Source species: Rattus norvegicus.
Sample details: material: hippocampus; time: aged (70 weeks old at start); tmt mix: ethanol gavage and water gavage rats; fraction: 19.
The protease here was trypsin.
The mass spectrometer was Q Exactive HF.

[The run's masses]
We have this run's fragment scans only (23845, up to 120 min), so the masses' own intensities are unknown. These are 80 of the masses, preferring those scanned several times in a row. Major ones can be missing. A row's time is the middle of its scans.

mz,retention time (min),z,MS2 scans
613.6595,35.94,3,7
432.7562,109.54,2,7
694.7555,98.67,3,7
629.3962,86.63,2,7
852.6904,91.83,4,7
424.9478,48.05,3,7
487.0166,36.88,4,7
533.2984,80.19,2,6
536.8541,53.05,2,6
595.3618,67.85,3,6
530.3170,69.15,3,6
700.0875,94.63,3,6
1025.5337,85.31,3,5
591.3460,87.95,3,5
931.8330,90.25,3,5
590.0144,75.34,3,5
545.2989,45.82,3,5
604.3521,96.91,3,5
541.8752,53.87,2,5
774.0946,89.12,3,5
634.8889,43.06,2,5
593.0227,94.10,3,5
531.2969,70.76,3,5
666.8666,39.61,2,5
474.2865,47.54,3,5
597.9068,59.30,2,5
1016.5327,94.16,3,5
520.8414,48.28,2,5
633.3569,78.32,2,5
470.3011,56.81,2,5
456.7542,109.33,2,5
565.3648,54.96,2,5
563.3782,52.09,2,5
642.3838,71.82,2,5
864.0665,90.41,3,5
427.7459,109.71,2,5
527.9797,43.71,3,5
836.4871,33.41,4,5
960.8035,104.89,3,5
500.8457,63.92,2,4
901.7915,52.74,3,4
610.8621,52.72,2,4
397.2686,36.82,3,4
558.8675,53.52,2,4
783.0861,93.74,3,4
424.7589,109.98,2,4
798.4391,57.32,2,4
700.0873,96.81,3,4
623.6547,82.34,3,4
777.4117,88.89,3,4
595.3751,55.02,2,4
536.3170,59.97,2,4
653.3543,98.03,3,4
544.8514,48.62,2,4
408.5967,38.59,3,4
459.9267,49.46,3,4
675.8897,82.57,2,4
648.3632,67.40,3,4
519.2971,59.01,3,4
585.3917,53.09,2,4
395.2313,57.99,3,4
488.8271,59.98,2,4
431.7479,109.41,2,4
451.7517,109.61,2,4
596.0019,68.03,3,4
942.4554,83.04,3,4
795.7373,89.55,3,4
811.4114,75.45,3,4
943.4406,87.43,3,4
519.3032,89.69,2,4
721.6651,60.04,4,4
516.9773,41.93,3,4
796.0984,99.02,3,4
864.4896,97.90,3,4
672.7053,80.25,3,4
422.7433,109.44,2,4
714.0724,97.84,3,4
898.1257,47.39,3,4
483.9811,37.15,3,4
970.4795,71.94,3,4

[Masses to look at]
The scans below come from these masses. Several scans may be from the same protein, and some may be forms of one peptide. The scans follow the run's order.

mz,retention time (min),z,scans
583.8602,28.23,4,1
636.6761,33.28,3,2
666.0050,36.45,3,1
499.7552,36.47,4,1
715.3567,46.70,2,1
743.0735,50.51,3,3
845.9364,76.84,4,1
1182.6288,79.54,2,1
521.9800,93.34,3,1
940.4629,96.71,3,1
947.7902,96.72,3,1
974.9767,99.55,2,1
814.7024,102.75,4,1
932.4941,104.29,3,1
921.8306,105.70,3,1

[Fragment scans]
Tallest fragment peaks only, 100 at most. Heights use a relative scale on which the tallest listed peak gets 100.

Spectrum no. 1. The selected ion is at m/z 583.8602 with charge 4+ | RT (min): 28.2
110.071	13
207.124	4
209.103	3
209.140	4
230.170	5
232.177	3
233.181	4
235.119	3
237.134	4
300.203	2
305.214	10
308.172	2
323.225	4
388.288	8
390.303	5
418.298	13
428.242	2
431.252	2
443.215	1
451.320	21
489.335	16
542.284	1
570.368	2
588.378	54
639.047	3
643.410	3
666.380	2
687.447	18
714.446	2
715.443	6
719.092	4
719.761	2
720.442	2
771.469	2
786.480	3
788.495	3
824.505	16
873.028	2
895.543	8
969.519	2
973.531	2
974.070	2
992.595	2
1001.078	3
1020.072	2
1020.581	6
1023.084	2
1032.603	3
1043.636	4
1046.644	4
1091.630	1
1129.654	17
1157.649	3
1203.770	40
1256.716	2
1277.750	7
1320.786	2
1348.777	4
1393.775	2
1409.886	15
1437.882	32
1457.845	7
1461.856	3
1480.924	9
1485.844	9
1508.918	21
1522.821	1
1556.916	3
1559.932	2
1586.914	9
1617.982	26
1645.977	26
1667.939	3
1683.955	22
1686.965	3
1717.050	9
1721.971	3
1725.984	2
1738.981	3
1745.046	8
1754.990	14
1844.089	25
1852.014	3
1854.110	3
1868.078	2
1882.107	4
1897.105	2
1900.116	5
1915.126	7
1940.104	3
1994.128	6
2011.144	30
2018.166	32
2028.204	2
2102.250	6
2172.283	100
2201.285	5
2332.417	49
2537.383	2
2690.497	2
Peptide call: (+304.21)-IAPGAGK(+304.21)PHAHVHK(+304.21)
Match probability: 99%
Peak assignments: H immonium 110.071, int PH-CO 207.124, int HA 209.103, int HV-CO 209.140, int PH 235.119, int HV 237.134, whole tag 305.214, int AHV 308.172, a(1) 390.303, b(1) 418.298, int PHAH 443.215, y(1) 451.320, b(2) 489.335, int PHAHV 542.284, y(2)-H2O 570.368, y(2) 588.378, y(13)(3+) 639.047, b(4) 643.410, y(3) 687.447, b(5) 714.446, int PGAGK(+304.21) 715.443, b(6) 771.469, y(4) 824.505, b(12)(2+) 873.028, y(5) 895.543, y(6) 1032.603, y(7) 1129.654, b(7) 1203.770, a(9) 1409.886, b(9) 1437.882, a(10) 1480.924, b(10) 1508.918, a(11) 1617.982, b(11) 1645.977, a(12) 1717.050, b(12) 1745.046, y(12) 1844.089, a(13) 1854.110, b(13) 1882.107, y(13) 1915.126, prec 2332.417

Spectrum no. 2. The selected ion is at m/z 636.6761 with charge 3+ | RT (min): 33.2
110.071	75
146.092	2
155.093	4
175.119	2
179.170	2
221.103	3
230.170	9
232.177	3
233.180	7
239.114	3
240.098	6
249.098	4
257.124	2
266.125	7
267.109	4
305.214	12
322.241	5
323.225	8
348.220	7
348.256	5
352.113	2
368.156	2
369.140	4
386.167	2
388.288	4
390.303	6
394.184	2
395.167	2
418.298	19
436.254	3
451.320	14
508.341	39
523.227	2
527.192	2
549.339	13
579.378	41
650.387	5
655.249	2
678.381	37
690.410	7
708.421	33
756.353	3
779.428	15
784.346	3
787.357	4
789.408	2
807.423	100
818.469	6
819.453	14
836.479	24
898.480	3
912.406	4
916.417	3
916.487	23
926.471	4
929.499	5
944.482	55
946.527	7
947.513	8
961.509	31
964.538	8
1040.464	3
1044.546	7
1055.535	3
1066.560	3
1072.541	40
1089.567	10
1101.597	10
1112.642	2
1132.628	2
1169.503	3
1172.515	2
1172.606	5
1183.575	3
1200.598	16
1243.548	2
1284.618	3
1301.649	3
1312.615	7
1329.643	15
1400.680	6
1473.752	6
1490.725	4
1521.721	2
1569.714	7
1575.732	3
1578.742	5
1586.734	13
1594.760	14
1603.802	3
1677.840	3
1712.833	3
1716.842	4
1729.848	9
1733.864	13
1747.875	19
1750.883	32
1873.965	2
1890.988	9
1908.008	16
Peptide call: (+304.21)-IMEEHQQEAGK(+304.21)
Match probability: 99%
Peak assignments: H immonium 110.071, int EH-CO 239.114, int EH-H2O 249.098, int QQ 257.124, int HQ 266.125, int EH 267.109, whole tag 305.214, int QQE-H2O 368.156, int QQE 386.167, a(1) 390.303, int HQQ 394.184, int EHQ 395.167, b(1) 418.298, y(1) 451.320, y(2) 508.341, int EHQQ 523.227, int MEEH 527.192, b(2) 549.339, y(3) 579.378, a(3) 650.387, b(3) 678.381, y(4)-H2O 690.410, y(4) 708.421, a(4) 779.428, b(4)-H2O 789.408, b(4) 807.423, y(5)-H2O 818.469, y(5)-NH3 819.453, y(5) 836.479, a(5) 916.487, b(5)-H2O 926.471, b(5) 944.482, y(6)-H2O 946.527, y(6)-NH3 947.513, y(6) 964.538, a(6) 1044.546, b(6) 1072.541, y(7) 1101.597, a(7) 1172.606, b(7)-NH3 1183.575, b(7) 1200.598, a(8) 1301.649, b(8)-NH3 1312.615, b(8) 1329.643, b(9) 1400.680, y(10) 1490.725, prec 1908.008

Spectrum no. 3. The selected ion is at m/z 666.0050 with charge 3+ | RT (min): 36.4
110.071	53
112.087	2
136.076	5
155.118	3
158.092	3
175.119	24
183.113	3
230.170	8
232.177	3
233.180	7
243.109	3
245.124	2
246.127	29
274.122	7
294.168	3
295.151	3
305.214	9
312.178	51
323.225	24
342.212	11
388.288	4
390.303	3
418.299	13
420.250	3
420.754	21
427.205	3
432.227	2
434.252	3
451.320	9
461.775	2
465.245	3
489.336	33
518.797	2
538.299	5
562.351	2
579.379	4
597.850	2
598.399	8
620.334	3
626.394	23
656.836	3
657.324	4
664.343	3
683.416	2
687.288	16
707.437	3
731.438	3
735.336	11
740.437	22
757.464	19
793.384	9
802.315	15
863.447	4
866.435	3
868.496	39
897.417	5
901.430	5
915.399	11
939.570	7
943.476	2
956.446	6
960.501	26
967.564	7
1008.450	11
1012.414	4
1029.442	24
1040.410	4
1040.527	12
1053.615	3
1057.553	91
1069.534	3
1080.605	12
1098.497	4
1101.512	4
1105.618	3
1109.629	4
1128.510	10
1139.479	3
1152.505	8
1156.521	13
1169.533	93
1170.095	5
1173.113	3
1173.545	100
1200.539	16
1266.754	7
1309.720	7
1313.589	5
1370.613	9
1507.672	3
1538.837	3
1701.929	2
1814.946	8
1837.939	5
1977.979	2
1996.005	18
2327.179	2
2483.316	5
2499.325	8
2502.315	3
Peptide call: (+304.21)-LAHGGQVNLDMEDHR
Match probability: 99%
Peak assignments: H immonium 110.071, R-NH3 immonium 112.087, y(1)-NH3 158.092, y(1) 175.119, int GGQ 243.109, y(2)-H2O 294.168, y(2)-NH3 295.151, whole tag 305.214, y(2) 312.178, b(4)(2+) 342.212, a(1) 390.303, b(1) 418.299, y(3) 427.205, b(2) 489.336, b(9)(2+) 597.850, a(3) 598.399, b(3) 626.394, b(4) 683.416, y(5) 687.288, b(5) 740.437, y(6) 802.315, b(6) 868.496, y(7) 915.399, a(7) 939.570, b(7) 967.564, y(8)-NH3 1012.414, y(8) 1029.442, y(9) 1128.510, b(10) 1309.720, y(11) 1313.589, y(12) 1370.613, y(13) 1507.672, prec 1996.005

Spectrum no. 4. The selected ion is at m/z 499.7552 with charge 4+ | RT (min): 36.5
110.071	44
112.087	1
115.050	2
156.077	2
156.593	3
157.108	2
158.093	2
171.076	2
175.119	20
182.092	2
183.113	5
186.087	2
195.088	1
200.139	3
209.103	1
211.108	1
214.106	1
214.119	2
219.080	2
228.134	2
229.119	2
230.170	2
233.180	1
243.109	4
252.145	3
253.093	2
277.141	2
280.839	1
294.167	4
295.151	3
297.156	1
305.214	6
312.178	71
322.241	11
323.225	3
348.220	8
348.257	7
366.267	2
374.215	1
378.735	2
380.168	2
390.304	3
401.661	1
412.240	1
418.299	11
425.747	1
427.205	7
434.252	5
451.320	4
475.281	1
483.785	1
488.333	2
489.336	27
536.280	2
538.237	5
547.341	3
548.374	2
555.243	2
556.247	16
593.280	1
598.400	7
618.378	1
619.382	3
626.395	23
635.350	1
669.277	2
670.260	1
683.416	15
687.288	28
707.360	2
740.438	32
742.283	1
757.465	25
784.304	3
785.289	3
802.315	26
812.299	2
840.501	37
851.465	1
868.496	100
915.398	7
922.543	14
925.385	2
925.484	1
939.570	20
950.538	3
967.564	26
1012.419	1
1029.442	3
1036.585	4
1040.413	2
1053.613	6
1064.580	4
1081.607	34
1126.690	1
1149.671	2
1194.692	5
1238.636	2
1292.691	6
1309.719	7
The same neutral mass as scan 3, in a different charge state and at about the same time. Recurring here: scan 3's b(10), y(1), y(2), y(3), y(5), y(6), y(7) and y(8).
Peptide call: (+304.21)-LAHGGQVNLDMEDHR
Match probability: 99%
Peak assignments: H immonium 110.071, R-NH3 immonium 112.087, int GG 115.050, y(2)(2+) 156.593, y(1)-H2O 157.108, y(1)-NH3 158.093, y(1) 175.119, y(4)(3+) 186.087, int HG 195.088, int QV-CO 200.139, int AH 209.103, y(3)(2+) 214.106, int VN 214.119, int QV 228.134, int LD 229.119, int GGQ 243.109, int DH 253.093, y(2)-H2O 294.167, y(2)-NH3 295.151, whole tag 305.214, y(2) 312.178, int HGGQ 380.168, a(1) 390.304, y(6)(2+) 401.661, b(1) 418.299, b(6)-H2O(2+) 425.747, y(3) 427.205, b(7)-H2O(2+) 475.281, b(2) 489.336, y(4)-H2O 538.237, y(4) 556.247, a(3) 598.400, b(3) 626.395, y(5)-H2O 669.277, y(5)-NH3 670.260, b(4) 683.416, y(5) 687.288, b(5) 740.438, y(6)-H2O 784.304, y(6)-NH3 785.289, y(6) 802.315, a(6) 840.501, b(6)-NH3 851.465, b(6) 868.496, y(7) 915.398, a(7) 939.570, b(7)-NH3 950.538, b(7) 967.564, y(8)-NH3 1012.419, y(8) 1029.442, a(8) 1053.613, b(8)-NH3 1064.580, b(8) 1081.607, b(9) 1194.692, b(10)-NH3 1292.691, b(10) 1309.719

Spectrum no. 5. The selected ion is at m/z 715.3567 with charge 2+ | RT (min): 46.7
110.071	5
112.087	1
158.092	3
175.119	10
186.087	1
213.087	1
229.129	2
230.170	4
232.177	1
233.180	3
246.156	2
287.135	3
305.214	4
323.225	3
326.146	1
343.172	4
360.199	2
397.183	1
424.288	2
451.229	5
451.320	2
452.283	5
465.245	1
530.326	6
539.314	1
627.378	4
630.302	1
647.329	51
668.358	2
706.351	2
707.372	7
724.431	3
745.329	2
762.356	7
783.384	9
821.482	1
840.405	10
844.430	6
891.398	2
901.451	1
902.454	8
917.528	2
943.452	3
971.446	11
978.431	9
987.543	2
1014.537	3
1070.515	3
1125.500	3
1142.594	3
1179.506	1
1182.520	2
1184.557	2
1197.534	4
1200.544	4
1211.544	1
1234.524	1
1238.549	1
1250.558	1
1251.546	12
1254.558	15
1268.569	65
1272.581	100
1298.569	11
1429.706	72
Peptide call: (+304.21)-FSEDGMVNAR
Match probability: 99%
Peak assignments: R-NH3 immonium 112.087, y(1)-NH3 158.092, y(1) 175.119, y(2)-NH3 229.129, y(2) 246.156, whole tag 305.214, y(3)-NH3 343.172, y(3) 360.199, a(1) 424.288, b(1) 452.283, b(2) 539.314, y(6)-NH3 630.302, y(6) 647.329, b(3) 668.358, prec-H2O(2+) 706.351, y(7)-NH3 745.329, y(7) 762.356, b(4) 783.384, b(5) 840.405, y(8) 891.398, a(6) 943.452, b(6) 971.446, y(9) 978.431, b(7) 1070.515, b(8) 1184.557, prec 1429.706

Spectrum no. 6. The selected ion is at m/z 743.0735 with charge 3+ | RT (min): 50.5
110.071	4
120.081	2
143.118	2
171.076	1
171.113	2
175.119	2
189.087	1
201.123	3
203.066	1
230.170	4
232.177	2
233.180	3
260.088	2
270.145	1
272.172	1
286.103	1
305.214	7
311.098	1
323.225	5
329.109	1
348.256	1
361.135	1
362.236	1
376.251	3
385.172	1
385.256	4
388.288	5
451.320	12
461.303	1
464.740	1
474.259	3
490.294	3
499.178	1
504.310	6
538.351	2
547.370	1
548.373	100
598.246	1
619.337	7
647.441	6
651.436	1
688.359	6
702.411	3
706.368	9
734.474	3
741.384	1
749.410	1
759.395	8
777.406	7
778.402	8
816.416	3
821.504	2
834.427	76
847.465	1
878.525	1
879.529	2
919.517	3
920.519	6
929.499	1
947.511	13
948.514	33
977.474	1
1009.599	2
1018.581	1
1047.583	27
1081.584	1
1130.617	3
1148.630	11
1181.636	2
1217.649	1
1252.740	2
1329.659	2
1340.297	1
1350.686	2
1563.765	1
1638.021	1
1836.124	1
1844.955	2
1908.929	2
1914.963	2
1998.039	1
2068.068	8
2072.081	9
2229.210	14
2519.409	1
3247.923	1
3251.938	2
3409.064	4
Peptide call: (+304.21)-GQESAGIVTSDGSSVPK(+304.21)
Match probability: 99%
Peak assignments: int GI-CO 143.118, int TS-H2O 171.076, int GI 171.113, int TS 189.087, int VT 201.123, int SD 203.066, int SDG 260.088, whole tag 305.214, int TSDG 361.135, b(1) 362.236, y(1) 451.320, b(2) 490.294, y(2) 548.373, b(3) 619.337, y(3) 647.441, b(4)-H2O 688.359, b(4) 706.368, y(4) 734.474, a(5) 749.410, b(5)-H2O 759.395, b(5) 777.406, b(6)-H2O 816.416, y(5) 821.504, b(6) 834.427, y(6) 878.525, a(7) 919.517, b(7)-H2O 929.499, b(7) 947.511, y(9) 1181.636

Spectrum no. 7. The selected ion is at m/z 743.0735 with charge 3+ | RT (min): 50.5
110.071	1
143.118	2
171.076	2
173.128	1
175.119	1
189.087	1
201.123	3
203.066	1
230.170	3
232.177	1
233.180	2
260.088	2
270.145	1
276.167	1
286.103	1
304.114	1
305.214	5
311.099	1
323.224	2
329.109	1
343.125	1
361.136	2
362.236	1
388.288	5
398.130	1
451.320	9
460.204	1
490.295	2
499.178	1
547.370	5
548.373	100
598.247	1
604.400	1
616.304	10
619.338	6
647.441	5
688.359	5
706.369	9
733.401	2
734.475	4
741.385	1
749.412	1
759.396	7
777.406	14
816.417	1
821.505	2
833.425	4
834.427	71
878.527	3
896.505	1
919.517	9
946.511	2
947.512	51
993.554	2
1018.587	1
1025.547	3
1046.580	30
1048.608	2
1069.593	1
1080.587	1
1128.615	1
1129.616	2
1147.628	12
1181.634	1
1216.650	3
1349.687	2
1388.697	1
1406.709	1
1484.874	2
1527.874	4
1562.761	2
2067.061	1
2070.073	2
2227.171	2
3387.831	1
The same precursor as scan 6 and at about the same time. The peaks in common include scan 6's b(7), y(1), y(2), y(3), y(4), y(5), y(6) and y(9).
Peptide call: (+304.21)-GQESAGIVTSDGSSVPK(+304.21)
Match probability: 99%
Peak assignments: int TS-H2O 171.076, int VT-CO 173.128, int TS 189.087, int VT 201.123, int SD 203.066, int SDG 260.088, int TSD-H2O 286.103, int TSD 304.114, whole tag 305.214, int TSDG 361.136, b(1) 362.236, y(1) 451.320, b(2) 490.295, y(2) 548.373, b(3) 619.338, y(3) 647.441, b(4)-H2O 688.359, b(4) 706.369, y(4) 734.475, a(5) 749.412, b(5)-H2O 759.396, b(5) 777.406, b(6)-H2O 816.417, y(5) 821.505, b(6) 834.427, y(6) 878.527, a(7) 919.517, b(7) 947.512, y(7) 993.554, a(8) 1018.587, b(8) 1046.580, y(8) 1080.587, b(9)-H2O 1129.616, b(9) 1147.628, y(9) 1181.634, b(10)-H2O 1216.650, b(11) 1349.687, b(12)-H2O 1388.697, b(12) 1406.709, b(14)-H2O 1562.761

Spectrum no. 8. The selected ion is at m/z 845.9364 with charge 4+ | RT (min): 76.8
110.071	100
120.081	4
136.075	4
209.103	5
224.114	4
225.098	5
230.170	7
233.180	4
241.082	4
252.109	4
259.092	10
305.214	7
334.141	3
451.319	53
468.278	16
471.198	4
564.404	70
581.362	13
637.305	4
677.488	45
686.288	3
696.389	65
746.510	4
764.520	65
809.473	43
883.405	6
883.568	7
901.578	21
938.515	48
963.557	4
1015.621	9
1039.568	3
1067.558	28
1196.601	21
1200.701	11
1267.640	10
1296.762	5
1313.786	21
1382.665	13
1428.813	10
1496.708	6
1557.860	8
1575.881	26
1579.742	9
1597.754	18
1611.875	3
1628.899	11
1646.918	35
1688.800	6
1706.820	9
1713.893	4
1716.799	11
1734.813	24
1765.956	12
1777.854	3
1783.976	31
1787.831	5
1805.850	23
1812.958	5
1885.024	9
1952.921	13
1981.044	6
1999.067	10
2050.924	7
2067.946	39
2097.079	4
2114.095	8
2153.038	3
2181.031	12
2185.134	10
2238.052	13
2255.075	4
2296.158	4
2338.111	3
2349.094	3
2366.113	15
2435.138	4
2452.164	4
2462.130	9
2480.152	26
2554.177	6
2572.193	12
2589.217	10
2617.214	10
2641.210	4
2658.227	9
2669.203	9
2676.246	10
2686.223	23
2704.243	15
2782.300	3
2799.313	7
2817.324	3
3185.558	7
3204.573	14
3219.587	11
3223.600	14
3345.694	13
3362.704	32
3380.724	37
Peptide call: (+304.21)-YLDLEEEADNTHAFDLGQNHSIIK(+304.21)
Match probability: 99%
Peak assignments: H immonium 110.071, F immonium 120.081, Y immonium 136.075, int HA 209.103, int NH-CO 224.114, int HS 225.098, int EE-H2O 241.082, int NH 252.109, int EE 259.092, whole tag 305.214, int AFD 334.141, y(1) 451.319, b(1) 468.278, int HAFD 471.198, y(2) 564.404, b(2) 581.362, y(3) 677.488, b(3) 696.389, y(4)-H2O 746.510, y(4) 764.520, b(4) 809.473, y(5)-H2O 883.568, y(5) 901.578, b(5) 938.515, y(6) 1015.621, a(6) 1039.568, b(6) 1067.558, b(7) 1196.601, y(8) 1200.701, b(8) 1267.640, y(9)-NH3 1296.762, y(9) 1313.786, b(9) 1382.665, y(10) 1428.813, b(10) 1496.708, y(11)-H2O 1557.860, y(11) 1575.881, b(11)-H2O 1579.742, b(11) 1597.754, y(12)-H2O 1628.899, y(12) 1646.918, a(12) 1706.820, b(12)-H2O 1716.799, b(12) 1734.813, y(13)-H2O 1765.956, a(13) 1777.854, y(13) 1783.976, b(13)-H2O 1787.831, b(13) 1805.850, y(14) 1885.024, b(14) 1952.921, y(15)-H2O 1981.044, y(15) 1999.067, b(15)-NH3 2050.924, b(15) 2067.946, y(16)-NH3 2097.079, y(16) 2114.095, a(16) 2153.038, b(16) 2181.031, y(17) 2185.134, b(17) 2238.052, y(18)-H2O 2296.158, a(18) 2338.111, b(18)-NH3 2349.094, b(18) 2366.113, a(19) 2452.164, b(19)-H2O 2462.130, b(19) 2480.152, a(20) 2589.217, b(20) 2617.214, a(21) 2676.246, b(21)-H2O 2686.223, b(21) 2704.243, b(22)-H2O 2799.313, b(22) 2817.324, prec 3380.724

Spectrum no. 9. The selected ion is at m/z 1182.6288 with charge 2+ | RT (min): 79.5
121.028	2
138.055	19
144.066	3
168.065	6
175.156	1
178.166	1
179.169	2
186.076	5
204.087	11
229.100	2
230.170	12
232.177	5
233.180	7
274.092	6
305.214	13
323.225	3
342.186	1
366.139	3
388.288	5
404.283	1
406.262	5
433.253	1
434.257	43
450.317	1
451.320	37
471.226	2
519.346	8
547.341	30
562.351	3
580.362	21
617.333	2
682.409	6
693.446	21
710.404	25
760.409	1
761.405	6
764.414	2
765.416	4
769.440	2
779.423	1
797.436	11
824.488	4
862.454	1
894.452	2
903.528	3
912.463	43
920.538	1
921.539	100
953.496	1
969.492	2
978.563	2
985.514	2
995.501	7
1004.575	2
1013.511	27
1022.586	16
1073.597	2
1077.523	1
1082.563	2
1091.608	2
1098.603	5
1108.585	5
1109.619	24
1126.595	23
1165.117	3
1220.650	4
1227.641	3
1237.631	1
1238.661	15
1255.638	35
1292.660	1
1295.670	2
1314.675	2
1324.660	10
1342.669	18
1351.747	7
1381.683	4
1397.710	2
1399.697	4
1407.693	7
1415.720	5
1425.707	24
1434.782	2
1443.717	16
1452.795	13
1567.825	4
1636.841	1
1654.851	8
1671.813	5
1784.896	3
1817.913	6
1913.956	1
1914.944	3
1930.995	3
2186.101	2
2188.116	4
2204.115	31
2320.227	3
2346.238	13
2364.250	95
Peptide call: (+304.21)-EIYSDTLESTPMLEK(+304.21)
Match probability: 99%
Peak assignments: int PM 229.100, whole tag 305.214, int PML 342.186, a(1) 406.262, b(1) 434.257, y(1) 451.320, int PMLE 471.226, a(2) 519.346, b(2) 547.341, y(2)-H2O 562.351, y(2) 580.362, a(3) 682.409, y(3) 693.446, b(3) 710.404, a(4) 769.440, b(4)-H2O 779.423, b(4) 797.436, y(4) 824.488, b(5)-H2O 894.452, y(5)-H2O 903.528, b(5) 912.463, y(5) 921.539, a(6) 985.514, b(6)-H2O 995.501, y(6)-H2O 1004.575, b(6) 1013.511, y(6) 1022.586, y(7)-H2O 1091.608, a(7) 1098.603, b(7)-H2O 1108.585, y(7) 1109.619, b(7) 1126.595, y(8)-H2O 1220.650, a(8) 1227.641, b(8)-H2O 1237.631, y(8) 1238.661, b(8) 1255.638, a(9) 1314.675, b(9)-H2O 1324.660, b(9) 1342.669, y(9) 1351.747, a(10) 1415.720, b(10)-H2O 1425.707, y(10)-H2O 1434.782, b(10) 1443.717, y(10) 1452.795, y(11) 1567.825, y(12)-H2O 1636.841, y(12) 1654.851, b(12) 1671.813, b(13) 1784.896, y(13) 1817.913, y(14) 1930.995, prec 2364.250

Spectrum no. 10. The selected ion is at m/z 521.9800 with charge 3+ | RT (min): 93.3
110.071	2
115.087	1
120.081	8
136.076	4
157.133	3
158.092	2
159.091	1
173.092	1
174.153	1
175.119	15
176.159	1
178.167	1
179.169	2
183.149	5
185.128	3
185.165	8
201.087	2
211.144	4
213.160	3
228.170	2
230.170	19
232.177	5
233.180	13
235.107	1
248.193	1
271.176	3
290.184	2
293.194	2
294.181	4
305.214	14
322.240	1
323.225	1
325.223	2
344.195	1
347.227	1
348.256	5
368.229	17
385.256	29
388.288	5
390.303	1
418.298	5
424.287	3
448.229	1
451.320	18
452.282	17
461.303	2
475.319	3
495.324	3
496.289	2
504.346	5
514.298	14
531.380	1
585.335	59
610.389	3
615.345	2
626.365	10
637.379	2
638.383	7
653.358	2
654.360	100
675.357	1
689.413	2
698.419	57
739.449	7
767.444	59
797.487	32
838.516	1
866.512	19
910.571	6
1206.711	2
Peptide call: (+304.21)-FAMIVIAEPLR
Match probability: 99%
Peak assignments: F immonium 120.081, int IA-CO 157.133, y(1)-NH3 158.092, int AE-CO 173.092, y(1) 175.119, int PL-CO 183.149, int IA 185.128, int IV-CO 185.165, int AE 201.087, int PL 211.144, int IV 213.160, y(2)-NH3 271.176, whole tag 305.214, y(3)-NH3 368.229, y(3) 385.256, a(1) 424.287, b(1) 452.282, a(2) 495.324, y(4)-H2O 496.289, y(4) 514.298, y(5) 585.335, a(3) 626.365, b(3) 654.360, y(6) 698.419, a(4) 739.449, b(4) 767.444, y(7) 797.487, a(5) 838.516, b(5) 866.512, y(8) 910.571

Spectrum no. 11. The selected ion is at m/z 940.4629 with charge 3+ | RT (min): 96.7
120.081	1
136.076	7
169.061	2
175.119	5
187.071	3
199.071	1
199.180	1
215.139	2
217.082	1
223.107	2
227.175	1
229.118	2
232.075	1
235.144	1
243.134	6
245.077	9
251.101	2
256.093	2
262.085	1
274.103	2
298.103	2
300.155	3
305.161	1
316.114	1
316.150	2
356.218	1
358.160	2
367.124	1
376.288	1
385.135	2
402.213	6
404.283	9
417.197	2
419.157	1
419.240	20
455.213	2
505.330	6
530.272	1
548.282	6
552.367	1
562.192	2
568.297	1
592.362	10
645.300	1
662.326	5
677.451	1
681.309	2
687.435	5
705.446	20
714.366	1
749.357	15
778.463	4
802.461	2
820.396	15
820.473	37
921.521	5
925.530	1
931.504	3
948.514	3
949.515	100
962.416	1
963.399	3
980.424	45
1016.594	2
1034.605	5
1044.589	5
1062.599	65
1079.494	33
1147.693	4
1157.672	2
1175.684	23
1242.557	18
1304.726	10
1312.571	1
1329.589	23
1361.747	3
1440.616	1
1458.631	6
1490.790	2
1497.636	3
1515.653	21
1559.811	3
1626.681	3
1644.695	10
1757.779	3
Peptide call: (+304.21)-VTSLDELLEGESYVC(+57.02)ASNEPFR
Match probability: 99%
Peak assignments: F immonium 120.081, Y immonium 136.076, int EG-H2O 169.061, y(1) 175.119, int EG 187.071, int ES-H2O 199.071, int LL-CO 199.180, int EL-CO 215.139, int ES 217.082, int SY-CO 223.107, int LL 227.175, int LD 229.118, int C(+57.02)A 232.075, int EL 243.134, int DE 245.077, int SY 251.101, int GES-H2O 256.093, int GES 274.103, int EGE-H2O 298.103, int LEG 300.155, y(2)-NH3 305.161, int EGE 316.114, int SLD 316.150, int ELL 356.218, int LDE 358.160, a(1) 376.288, y(3)-NH3 402.213, b(1) 404.283, int TSLD 417.197, y(3) 419.240, b(2) 505.330, y(4)-H2O 530.272, y(4) 548.282, b(3) 592.362, y(5)-NH3 645.300, y(5) 662.326, a(4) 677.451, b(4)-H2O 687.435, b(4) 705.446, y(6) 749.357, b(5)-H2O 802.461, y(7) 820.396, b(5) 820.473, a(6) 921.521, b(6)-H2O 931.504, b(6) 949.515, y(8)-H2O 962.416, y(8)-NH3 963.399, y(8) 980.424, a(7) 1034.605, b(7)-H2O 1044.589, b(7) 1062.599, y(9) 1079.494, a(8) 1147.693, b(8)-H2O 1157.672, b(8) 1175.684, y(10) 1242.557, b(9) 1304.726, y(11)-NH3 1312.571, y(11) 1329.589, b(10) 1361.747, y(12)-H2O 1440.616, y(12) 1458.631, b(11) 1490.790, y(13)-H2O 1497.636, y(13) 1515.653, b(12)-H2O 1559.811, y(14)-H2O 1626.681, y(14) 1644.695, y(15) 1757.779

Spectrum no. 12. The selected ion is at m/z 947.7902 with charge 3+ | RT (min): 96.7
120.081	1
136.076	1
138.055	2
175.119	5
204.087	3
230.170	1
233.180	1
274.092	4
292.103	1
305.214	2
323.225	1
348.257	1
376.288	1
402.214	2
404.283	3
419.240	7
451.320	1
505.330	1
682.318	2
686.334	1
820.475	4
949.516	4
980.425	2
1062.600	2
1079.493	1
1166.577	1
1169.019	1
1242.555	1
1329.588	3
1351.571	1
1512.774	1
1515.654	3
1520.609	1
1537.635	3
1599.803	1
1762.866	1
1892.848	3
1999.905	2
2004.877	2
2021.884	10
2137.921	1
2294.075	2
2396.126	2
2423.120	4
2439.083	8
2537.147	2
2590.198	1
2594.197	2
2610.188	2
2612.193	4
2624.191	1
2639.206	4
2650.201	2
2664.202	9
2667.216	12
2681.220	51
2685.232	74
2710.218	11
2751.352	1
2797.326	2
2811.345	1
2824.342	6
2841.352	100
Compared with scan 11, the neutral mass is about 21.98 Da heavier. Shared peaks include that scan's b(7), y(1), y(3), y(8), y(9), y(10), y(11) and y(13). Moved by the same mass: that scan's b(11) to 1512.774.
Peptide call: (+304.21)-VTSLDELLEGESYVC(+57.02)ASNEPFR plus a sodium ion in place of a proton (+21.982 Da), site not determined
Match probability: 90%
Peak assignments: F immonium 120.081, Y immonium 136.076, y(1) 175.119, whole tag 305.214, a(1) 376.288, y(3)-NH3 402.214, b(1) 404.283, y(3) 419.240, b(2) 505.330, b(5) 820.475, b(6) 949.516, y(8) 980.425, b(7) 1062.600, y(9) 1079.493, y(20)(2+) 1169.019, y(10) 1242.555, y(11) 1329.588, b(11) 1512.774, y(13) 1515.654, b(12) 1599.803, b(13) 1762.866, y(16) 1892.848, y(17)-NH3 2004.877, y(17) 2021.884, b(18) 2294.075, b(19) 2423.120, b(21)-NH3 2650.201, prec 2841.352

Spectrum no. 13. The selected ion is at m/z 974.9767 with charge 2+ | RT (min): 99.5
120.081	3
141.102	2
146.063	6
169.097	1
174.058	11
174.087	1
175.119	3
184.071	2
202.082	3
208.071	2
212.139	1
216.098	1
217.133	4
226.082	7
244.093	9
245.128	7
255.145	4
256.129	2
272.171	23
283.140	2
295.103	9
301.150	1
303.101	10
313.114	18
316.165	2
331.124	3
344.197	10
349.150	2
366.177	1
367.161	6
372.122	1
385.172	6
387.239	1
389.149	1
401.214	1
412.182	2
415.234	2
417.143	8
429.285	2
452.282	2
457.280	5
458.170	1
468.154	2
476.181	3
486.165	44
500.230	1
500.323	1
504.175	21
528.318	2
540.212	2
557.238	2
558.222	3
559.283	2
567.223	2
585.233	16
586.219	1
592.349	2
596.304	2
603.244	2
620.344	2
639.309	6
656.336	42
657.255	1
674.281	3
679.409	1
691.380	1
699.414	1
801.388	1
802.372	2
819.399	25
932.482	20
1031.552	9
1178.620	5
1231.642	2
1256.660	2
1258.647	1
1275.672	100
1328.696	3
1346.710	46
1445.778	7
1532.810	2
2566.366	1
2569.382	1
Peptide call: (+42.01)-MENSVAPFVLYPGTEPR
Match probability: 99%
Peak assignments: F immonium 120.081, int AP-CO 141.102, a(1) 146.063, int AP 169.097, b(1) 174.058, int NS-CO 174.087, y(1) 175.119, int NS-H2O 184.071, int NS 202.082, int EN-CO 216.098, int PF-CO 217.133, int EN-H2O 226.082, int EN 244.093, int PF 245.128, y(2)-NH3 255.145, int PGT 256.129, y(2) 272.171, int NSV-H2O 283.140, int NSV 301.150, b(2) 303.101, int ENS-H2O 313.114, int APF 316.165, int ENS 331.124, int PFV 344.197, int PGTE 385.172, a(3) 389.149, y(3) 401.214, int VAPF 415.234, b(3) 417.143, int PFVL 457.280, a(4) 476.181, b(4)-H2O 486.165, b(4) 504.175, y(5) 559.283, b(5)-H2O 585.233, b(5)-NH3 586.219, b(5) 603.244, int PFVLY 620.344, y(6)-NH3 639.309, y(6) 656.336, b(6)-NH3 657.255, b(6) 674.281, y(7)-H2O 801.388, y(7)-NH3 802.372, y(7) 819.399, y(8) 932.482, y(9) 1031.552, y(10) 1178.620, y(11)-NH3 1258.647, y(11) 1275.672, y(12)-H2O 1328.696, y(12) 1346.710, y(13) 1445.778, y(14) 1532.810

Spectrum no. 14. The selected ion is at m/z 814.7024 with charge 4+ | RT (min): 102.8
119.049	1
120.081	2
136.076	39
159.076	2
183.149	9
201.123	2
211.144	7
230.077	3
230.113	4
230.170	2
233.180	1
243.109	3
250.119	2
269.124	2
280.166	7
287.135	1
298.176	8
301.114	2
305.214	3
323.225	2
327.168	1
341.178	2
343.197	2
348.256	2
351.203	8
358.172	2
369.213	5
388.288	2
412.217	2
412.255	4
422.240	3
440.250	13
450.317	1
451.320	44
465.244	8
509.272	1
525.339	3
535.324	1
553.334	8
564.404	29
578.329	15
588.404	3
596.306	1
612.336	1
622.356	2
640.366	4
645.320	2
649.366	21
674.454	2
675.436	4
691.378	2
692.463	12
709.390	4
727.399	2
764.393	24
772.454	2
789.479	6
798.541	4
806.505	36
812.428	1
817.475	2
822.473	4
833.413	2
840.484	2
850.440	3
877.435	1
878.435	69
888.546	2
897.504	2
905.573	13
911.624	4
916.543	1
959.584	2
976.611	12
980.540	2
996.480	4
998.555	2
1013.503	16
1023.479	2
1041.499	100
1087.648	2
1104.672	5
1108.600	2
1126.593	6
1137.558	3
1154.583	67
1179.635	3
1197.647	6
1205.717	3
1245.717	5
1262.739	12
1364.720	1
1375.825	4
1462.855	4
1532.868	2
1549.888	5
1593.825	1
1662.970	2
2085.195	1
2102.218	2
Peptide call: (+304.21)-C(+57.02)LADNYIPLSAALSSLGTQAVNQLK(+304.21)
Match probability: 99%
Peak assignments: Y immonium 136.076, int SA 159.076, int IP-CO 183.149, int LS 201.123, int IP 211.144, int DN 230.077, int TQ 230.113, int NQ 243.109, int GTQ-H2O 269.124, int PLS-H2O 280.166, int GTQ 287.135, int PLS 298.176, int ADN 301.114, whole tag 305.214, int LSAA 343.197, int GTQA 358.172, int PLSA 369.213, int PLSAA 440.250, y(1) 451.320, b(1) 465.244, int PLSAAL 553.334, y(2) 564.404, b(2) 578.329, b(3) 649.366, y(3)-H2O 674.454, y(3)-NH3 675.436, y(3) 692.463, b(4) 764.393, y(4)-NH3 789.479, y(4) 806.505, a(5) 850.440, b(5) 878.435, y(5)-NH3 888.546, y(5) 905.573, y(6)-NH3 959.584, y(6) 976.611, a(6) 1013.503, b(6)-H2O 1023.479, b(6) 1041.499, y(7)-NH3 1087.648, y(7) 1104.672, a(7) 1126.593, b(7)-NH3 1137.558, b(7) 1154.583, y(8) 1205.717, y(9)-NH3 1245.717, y(9) 1262.739, b(9) 1364.720, y(10) 1375.825, y(11) 1462.855, y(12)-NH3 1532.868, y(12) 1549.888, b(12) 1593.825, y(13) 1662.970, y(18)-NH3 2085.195, y(18) 2102.218

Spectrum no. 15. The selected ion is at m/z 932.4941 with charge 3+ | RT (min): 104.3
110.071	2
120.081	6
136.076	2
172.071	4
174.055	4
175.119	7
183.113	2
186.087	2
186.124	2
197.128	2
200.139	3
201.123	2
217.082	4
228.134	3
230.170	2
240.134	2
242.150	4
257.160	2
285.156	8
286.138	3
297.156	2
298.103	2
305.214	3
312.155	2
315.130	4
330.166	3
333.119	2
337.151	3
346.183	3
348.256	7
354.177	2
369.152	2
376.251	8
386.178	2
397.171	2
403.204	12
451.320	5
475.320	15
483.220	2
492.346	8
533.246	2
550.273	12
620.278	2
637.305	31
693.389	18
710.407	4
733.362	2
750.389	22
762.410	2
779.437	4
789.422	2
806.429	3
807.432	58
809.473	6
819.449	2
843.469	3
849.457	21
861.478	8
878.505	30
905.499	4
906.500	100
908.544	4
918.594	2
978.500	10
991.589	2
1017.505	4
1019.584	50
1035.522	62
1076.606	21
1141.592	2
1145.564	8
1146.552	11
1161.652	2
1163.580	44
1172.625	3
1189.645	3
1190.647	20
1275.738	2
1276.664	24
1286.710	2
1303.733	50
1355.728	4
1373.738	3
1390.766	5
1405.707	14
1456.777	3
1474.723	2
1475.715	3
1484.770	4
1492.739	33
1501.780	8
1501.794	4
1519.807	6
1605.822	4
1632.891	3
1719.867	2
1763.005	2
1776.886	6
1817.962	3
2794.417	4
Peptide call: (+304.21)-AVW(+31.99)NVLGNLSEIQGEVLSFGGNR
Match probability: 90%
Peak assignments: F immonium 120.081, int GN 172.071, y(1) 175.119, int LS-H2O 183.113, int QG 186.087, int NL-CO 200.139, int LS 201.123, int SE 217.082, int NL 228.134, int IQ 242.150, int LGN 285.156, int GEV 286.138, whole tag 305.214, int LSE-H2O 312.155, int QGE 315.130, int LSE 330.166, int W(+31.99)N 333.119, y(3) 346.183, a(1) 348.256, b(1) 376.251, y(4)-NH3 386.178, y(4) 403.204, b(2) 475.320, y(5)-NH3 533.246, y(5) 550.273, y(6)-NH3 620.278, y(6) 637.305, b(3) 693.389, y(7)-NH3 733.362, y(7) 750.389, a(4) 779.437, b(4)-H2O 789.422, b(4) 807.432, y(8) 849.457, a(5) 878.505, b(5) 906.500, y(9) 978.500, a(6) 991.589, y(10)-H2O 1017.505, b(6) 1019.584, y(10) 1035.522, b(7) 1076.606, y(11)-H2O 1145.564, y(11)-NH3 1146.552, y(11) 1163.580, b(8) 1190.647, a(9) 1275.738, y(12) 1276.664, b(9)-NH3 1286.710, b(9) 1303.733, b(10)-NH3 1373.738, b(10) 1390.766, y(13) 1405.707, y(14)-H2O 1474.723, y(14)-NH3 1475.715, y(14) 1492.739, b(11)-H2O 1501.794, b(11) 1519.807, y(15) 1605.822, b(12) 1632.891, y(16) 1719.867, y(17) 1776.886, b(14) 1817.962

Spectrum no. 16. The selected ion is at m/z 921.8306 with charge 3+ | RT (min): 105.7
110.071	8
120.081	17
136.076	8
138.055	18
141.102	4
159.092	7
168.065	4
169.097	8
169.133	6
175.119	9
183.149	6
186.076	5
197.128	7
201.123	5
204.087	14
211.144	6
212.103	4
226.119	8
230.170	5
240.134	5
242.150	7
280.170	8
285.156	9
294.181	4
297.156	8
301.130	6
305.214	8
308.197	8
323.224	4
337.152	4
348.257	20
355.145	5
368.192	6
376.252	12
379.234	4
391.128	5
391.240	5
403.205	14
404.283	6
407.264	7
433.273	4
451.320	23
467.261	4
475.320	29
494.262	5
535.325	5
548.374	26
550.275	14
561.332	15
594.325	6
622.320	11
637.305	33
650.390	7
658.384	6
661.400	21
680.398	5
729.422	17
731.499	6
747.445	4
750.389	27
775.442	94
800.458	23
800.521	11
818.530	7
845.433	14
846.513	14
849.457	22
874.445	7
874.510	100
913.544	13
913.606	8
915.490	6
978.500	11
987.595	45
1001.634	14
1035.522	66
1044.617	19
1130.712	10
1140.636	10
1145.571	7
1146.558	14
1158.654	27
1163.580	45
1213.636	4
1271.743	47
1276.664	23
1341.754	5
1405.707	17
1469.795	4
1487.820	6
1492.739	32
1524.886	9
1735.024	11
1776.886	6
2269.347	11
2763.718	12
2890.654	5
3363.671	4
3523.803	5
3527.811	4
Against scan 15, the neutral mass is about 31.99 Da lighter. Shared peaks include scan 15's y(8), y(9), y(10), y(11), y(12), y(13), y(14) and y(17). Shifted by that mass: that scan's b(3) to 661.400, b(4) to 775.442, b(5) to 874.510, b(6) to 987.595, b(7) to 1044.617.
Peptide call: (+304.21)-AVWNVLGNLSEIQGEVLSFGGNR
Match probability: 99%
Peak assignments: F immonium 120.081, W immonium 159.092, y(1) 175.119, int LS 201.123, int IQ 242.150, int LGN 285.156, int WN 301.130, whole tag 305.214, a(1) 348.257, b(1) 376.252, y(4) 403.205, b(2) 475.320, y(5) 550.275, y(6) 637.305, b(3) 661.400, a(4) 747.445, y(7) 750.389, b(4) 775.442, a(5) 846.513, y(8) 849.457, b(5) 874.510, y(9) 978.500, b(6) 987.595, y(10) 1035.522, b(7) 1044.617, y(11)-H2O 1145.571, y(11)-NH3 1146.558, b(8) 1158.654, y(11) 1163.580, b(9) 1271.743, y(12) 1276.664, b(10)-NH3 1341.754, y(13) 1405.707, b(11)-H2O 1469.795, b(11) 1487.820, y(14) 1492.739, y(17) 1776.886

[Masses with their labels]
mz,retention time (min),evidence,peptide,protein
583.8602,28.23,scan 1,(+304.21)-IAPGAGK(+304.21)PHAHVHK(+304.21),Inpp5a
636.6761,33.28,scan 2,(+304.21)-IMEEHQQEAGK(+304.21),Snx32
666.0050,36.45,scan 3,(+304.21)-LAHGGQVNLDMEDHR,Nsfl1c
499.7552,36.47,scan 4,(+304.21)-LAHGGQVNLDMEDHR,Nsfl1c
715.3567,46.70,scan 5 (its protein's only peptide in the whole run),(+304.21)-FSEDGMVNAR,Tenm3 (rests on one peptide)
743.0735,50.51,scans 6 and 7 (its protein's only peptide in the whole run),(+304.21)-GQESAGIVTSDGSSVPK(+304.21),Ppat (rests on one peptide)
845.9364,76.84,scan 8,(+304.21)-YLDLEEEADNTHAFDLGQNHSIIK(+304.21),Bag5
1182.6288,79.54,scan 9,(+304.21)-EIYSDTLESTPMLEK(+304.21),Inpp5a
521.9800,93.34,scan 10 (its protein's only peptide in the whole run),(+304.21)-FAMIVIAEPLR,Plxnb2 (rests on one peptide)
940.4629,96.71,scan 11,(+304.21)-VTSLDELLEGESYVC(+57.02)ASNEPFR,Dclk2
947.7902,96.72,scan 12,"(+304.21)-VTSLDELLEGESYVC(+57.02)ASNEPFR plus a sodium ion in place of a proton (+21.982 Da), site not determined",Dclk2
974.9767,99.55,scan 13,(+42.01)-MENSVAPFVLYPGTEPR,Kbtbd11
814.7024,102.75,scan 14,(+304.21)-C(+57.02)LADNYIPLSAALSSLGTQAVNQLK(+304.21),Snx32
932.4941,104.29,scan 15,(+304.21)-AVW(+31.99)NVLGNLSEIQGEVLSFGGNR,Bag5
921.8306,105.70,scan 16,(+304.21)-AVWNVLGNLSEIQGEVLSFGGNR,Bag5

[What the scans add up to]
- Scans 1 and 9: 2 peptides of Inositol polyphosphate-5-phosphatase A (Inpp5a, D3ZZX1). These scans cover residues 134-148 and 394-407 of its 412 residues.
- Scans 2 and 14: 2 peptides of Sorting nexin (Snx32, F1LU14). These scans cover residues 7-17 and 245-269 of its 411 residues.
- Scans 8, 15 and 16: 2 peptides of BAG family molecular chaperone regulator 5 (Bag5, Q5QJC9). These scans cover residues 255-278 and 368-390 of its 447 residues.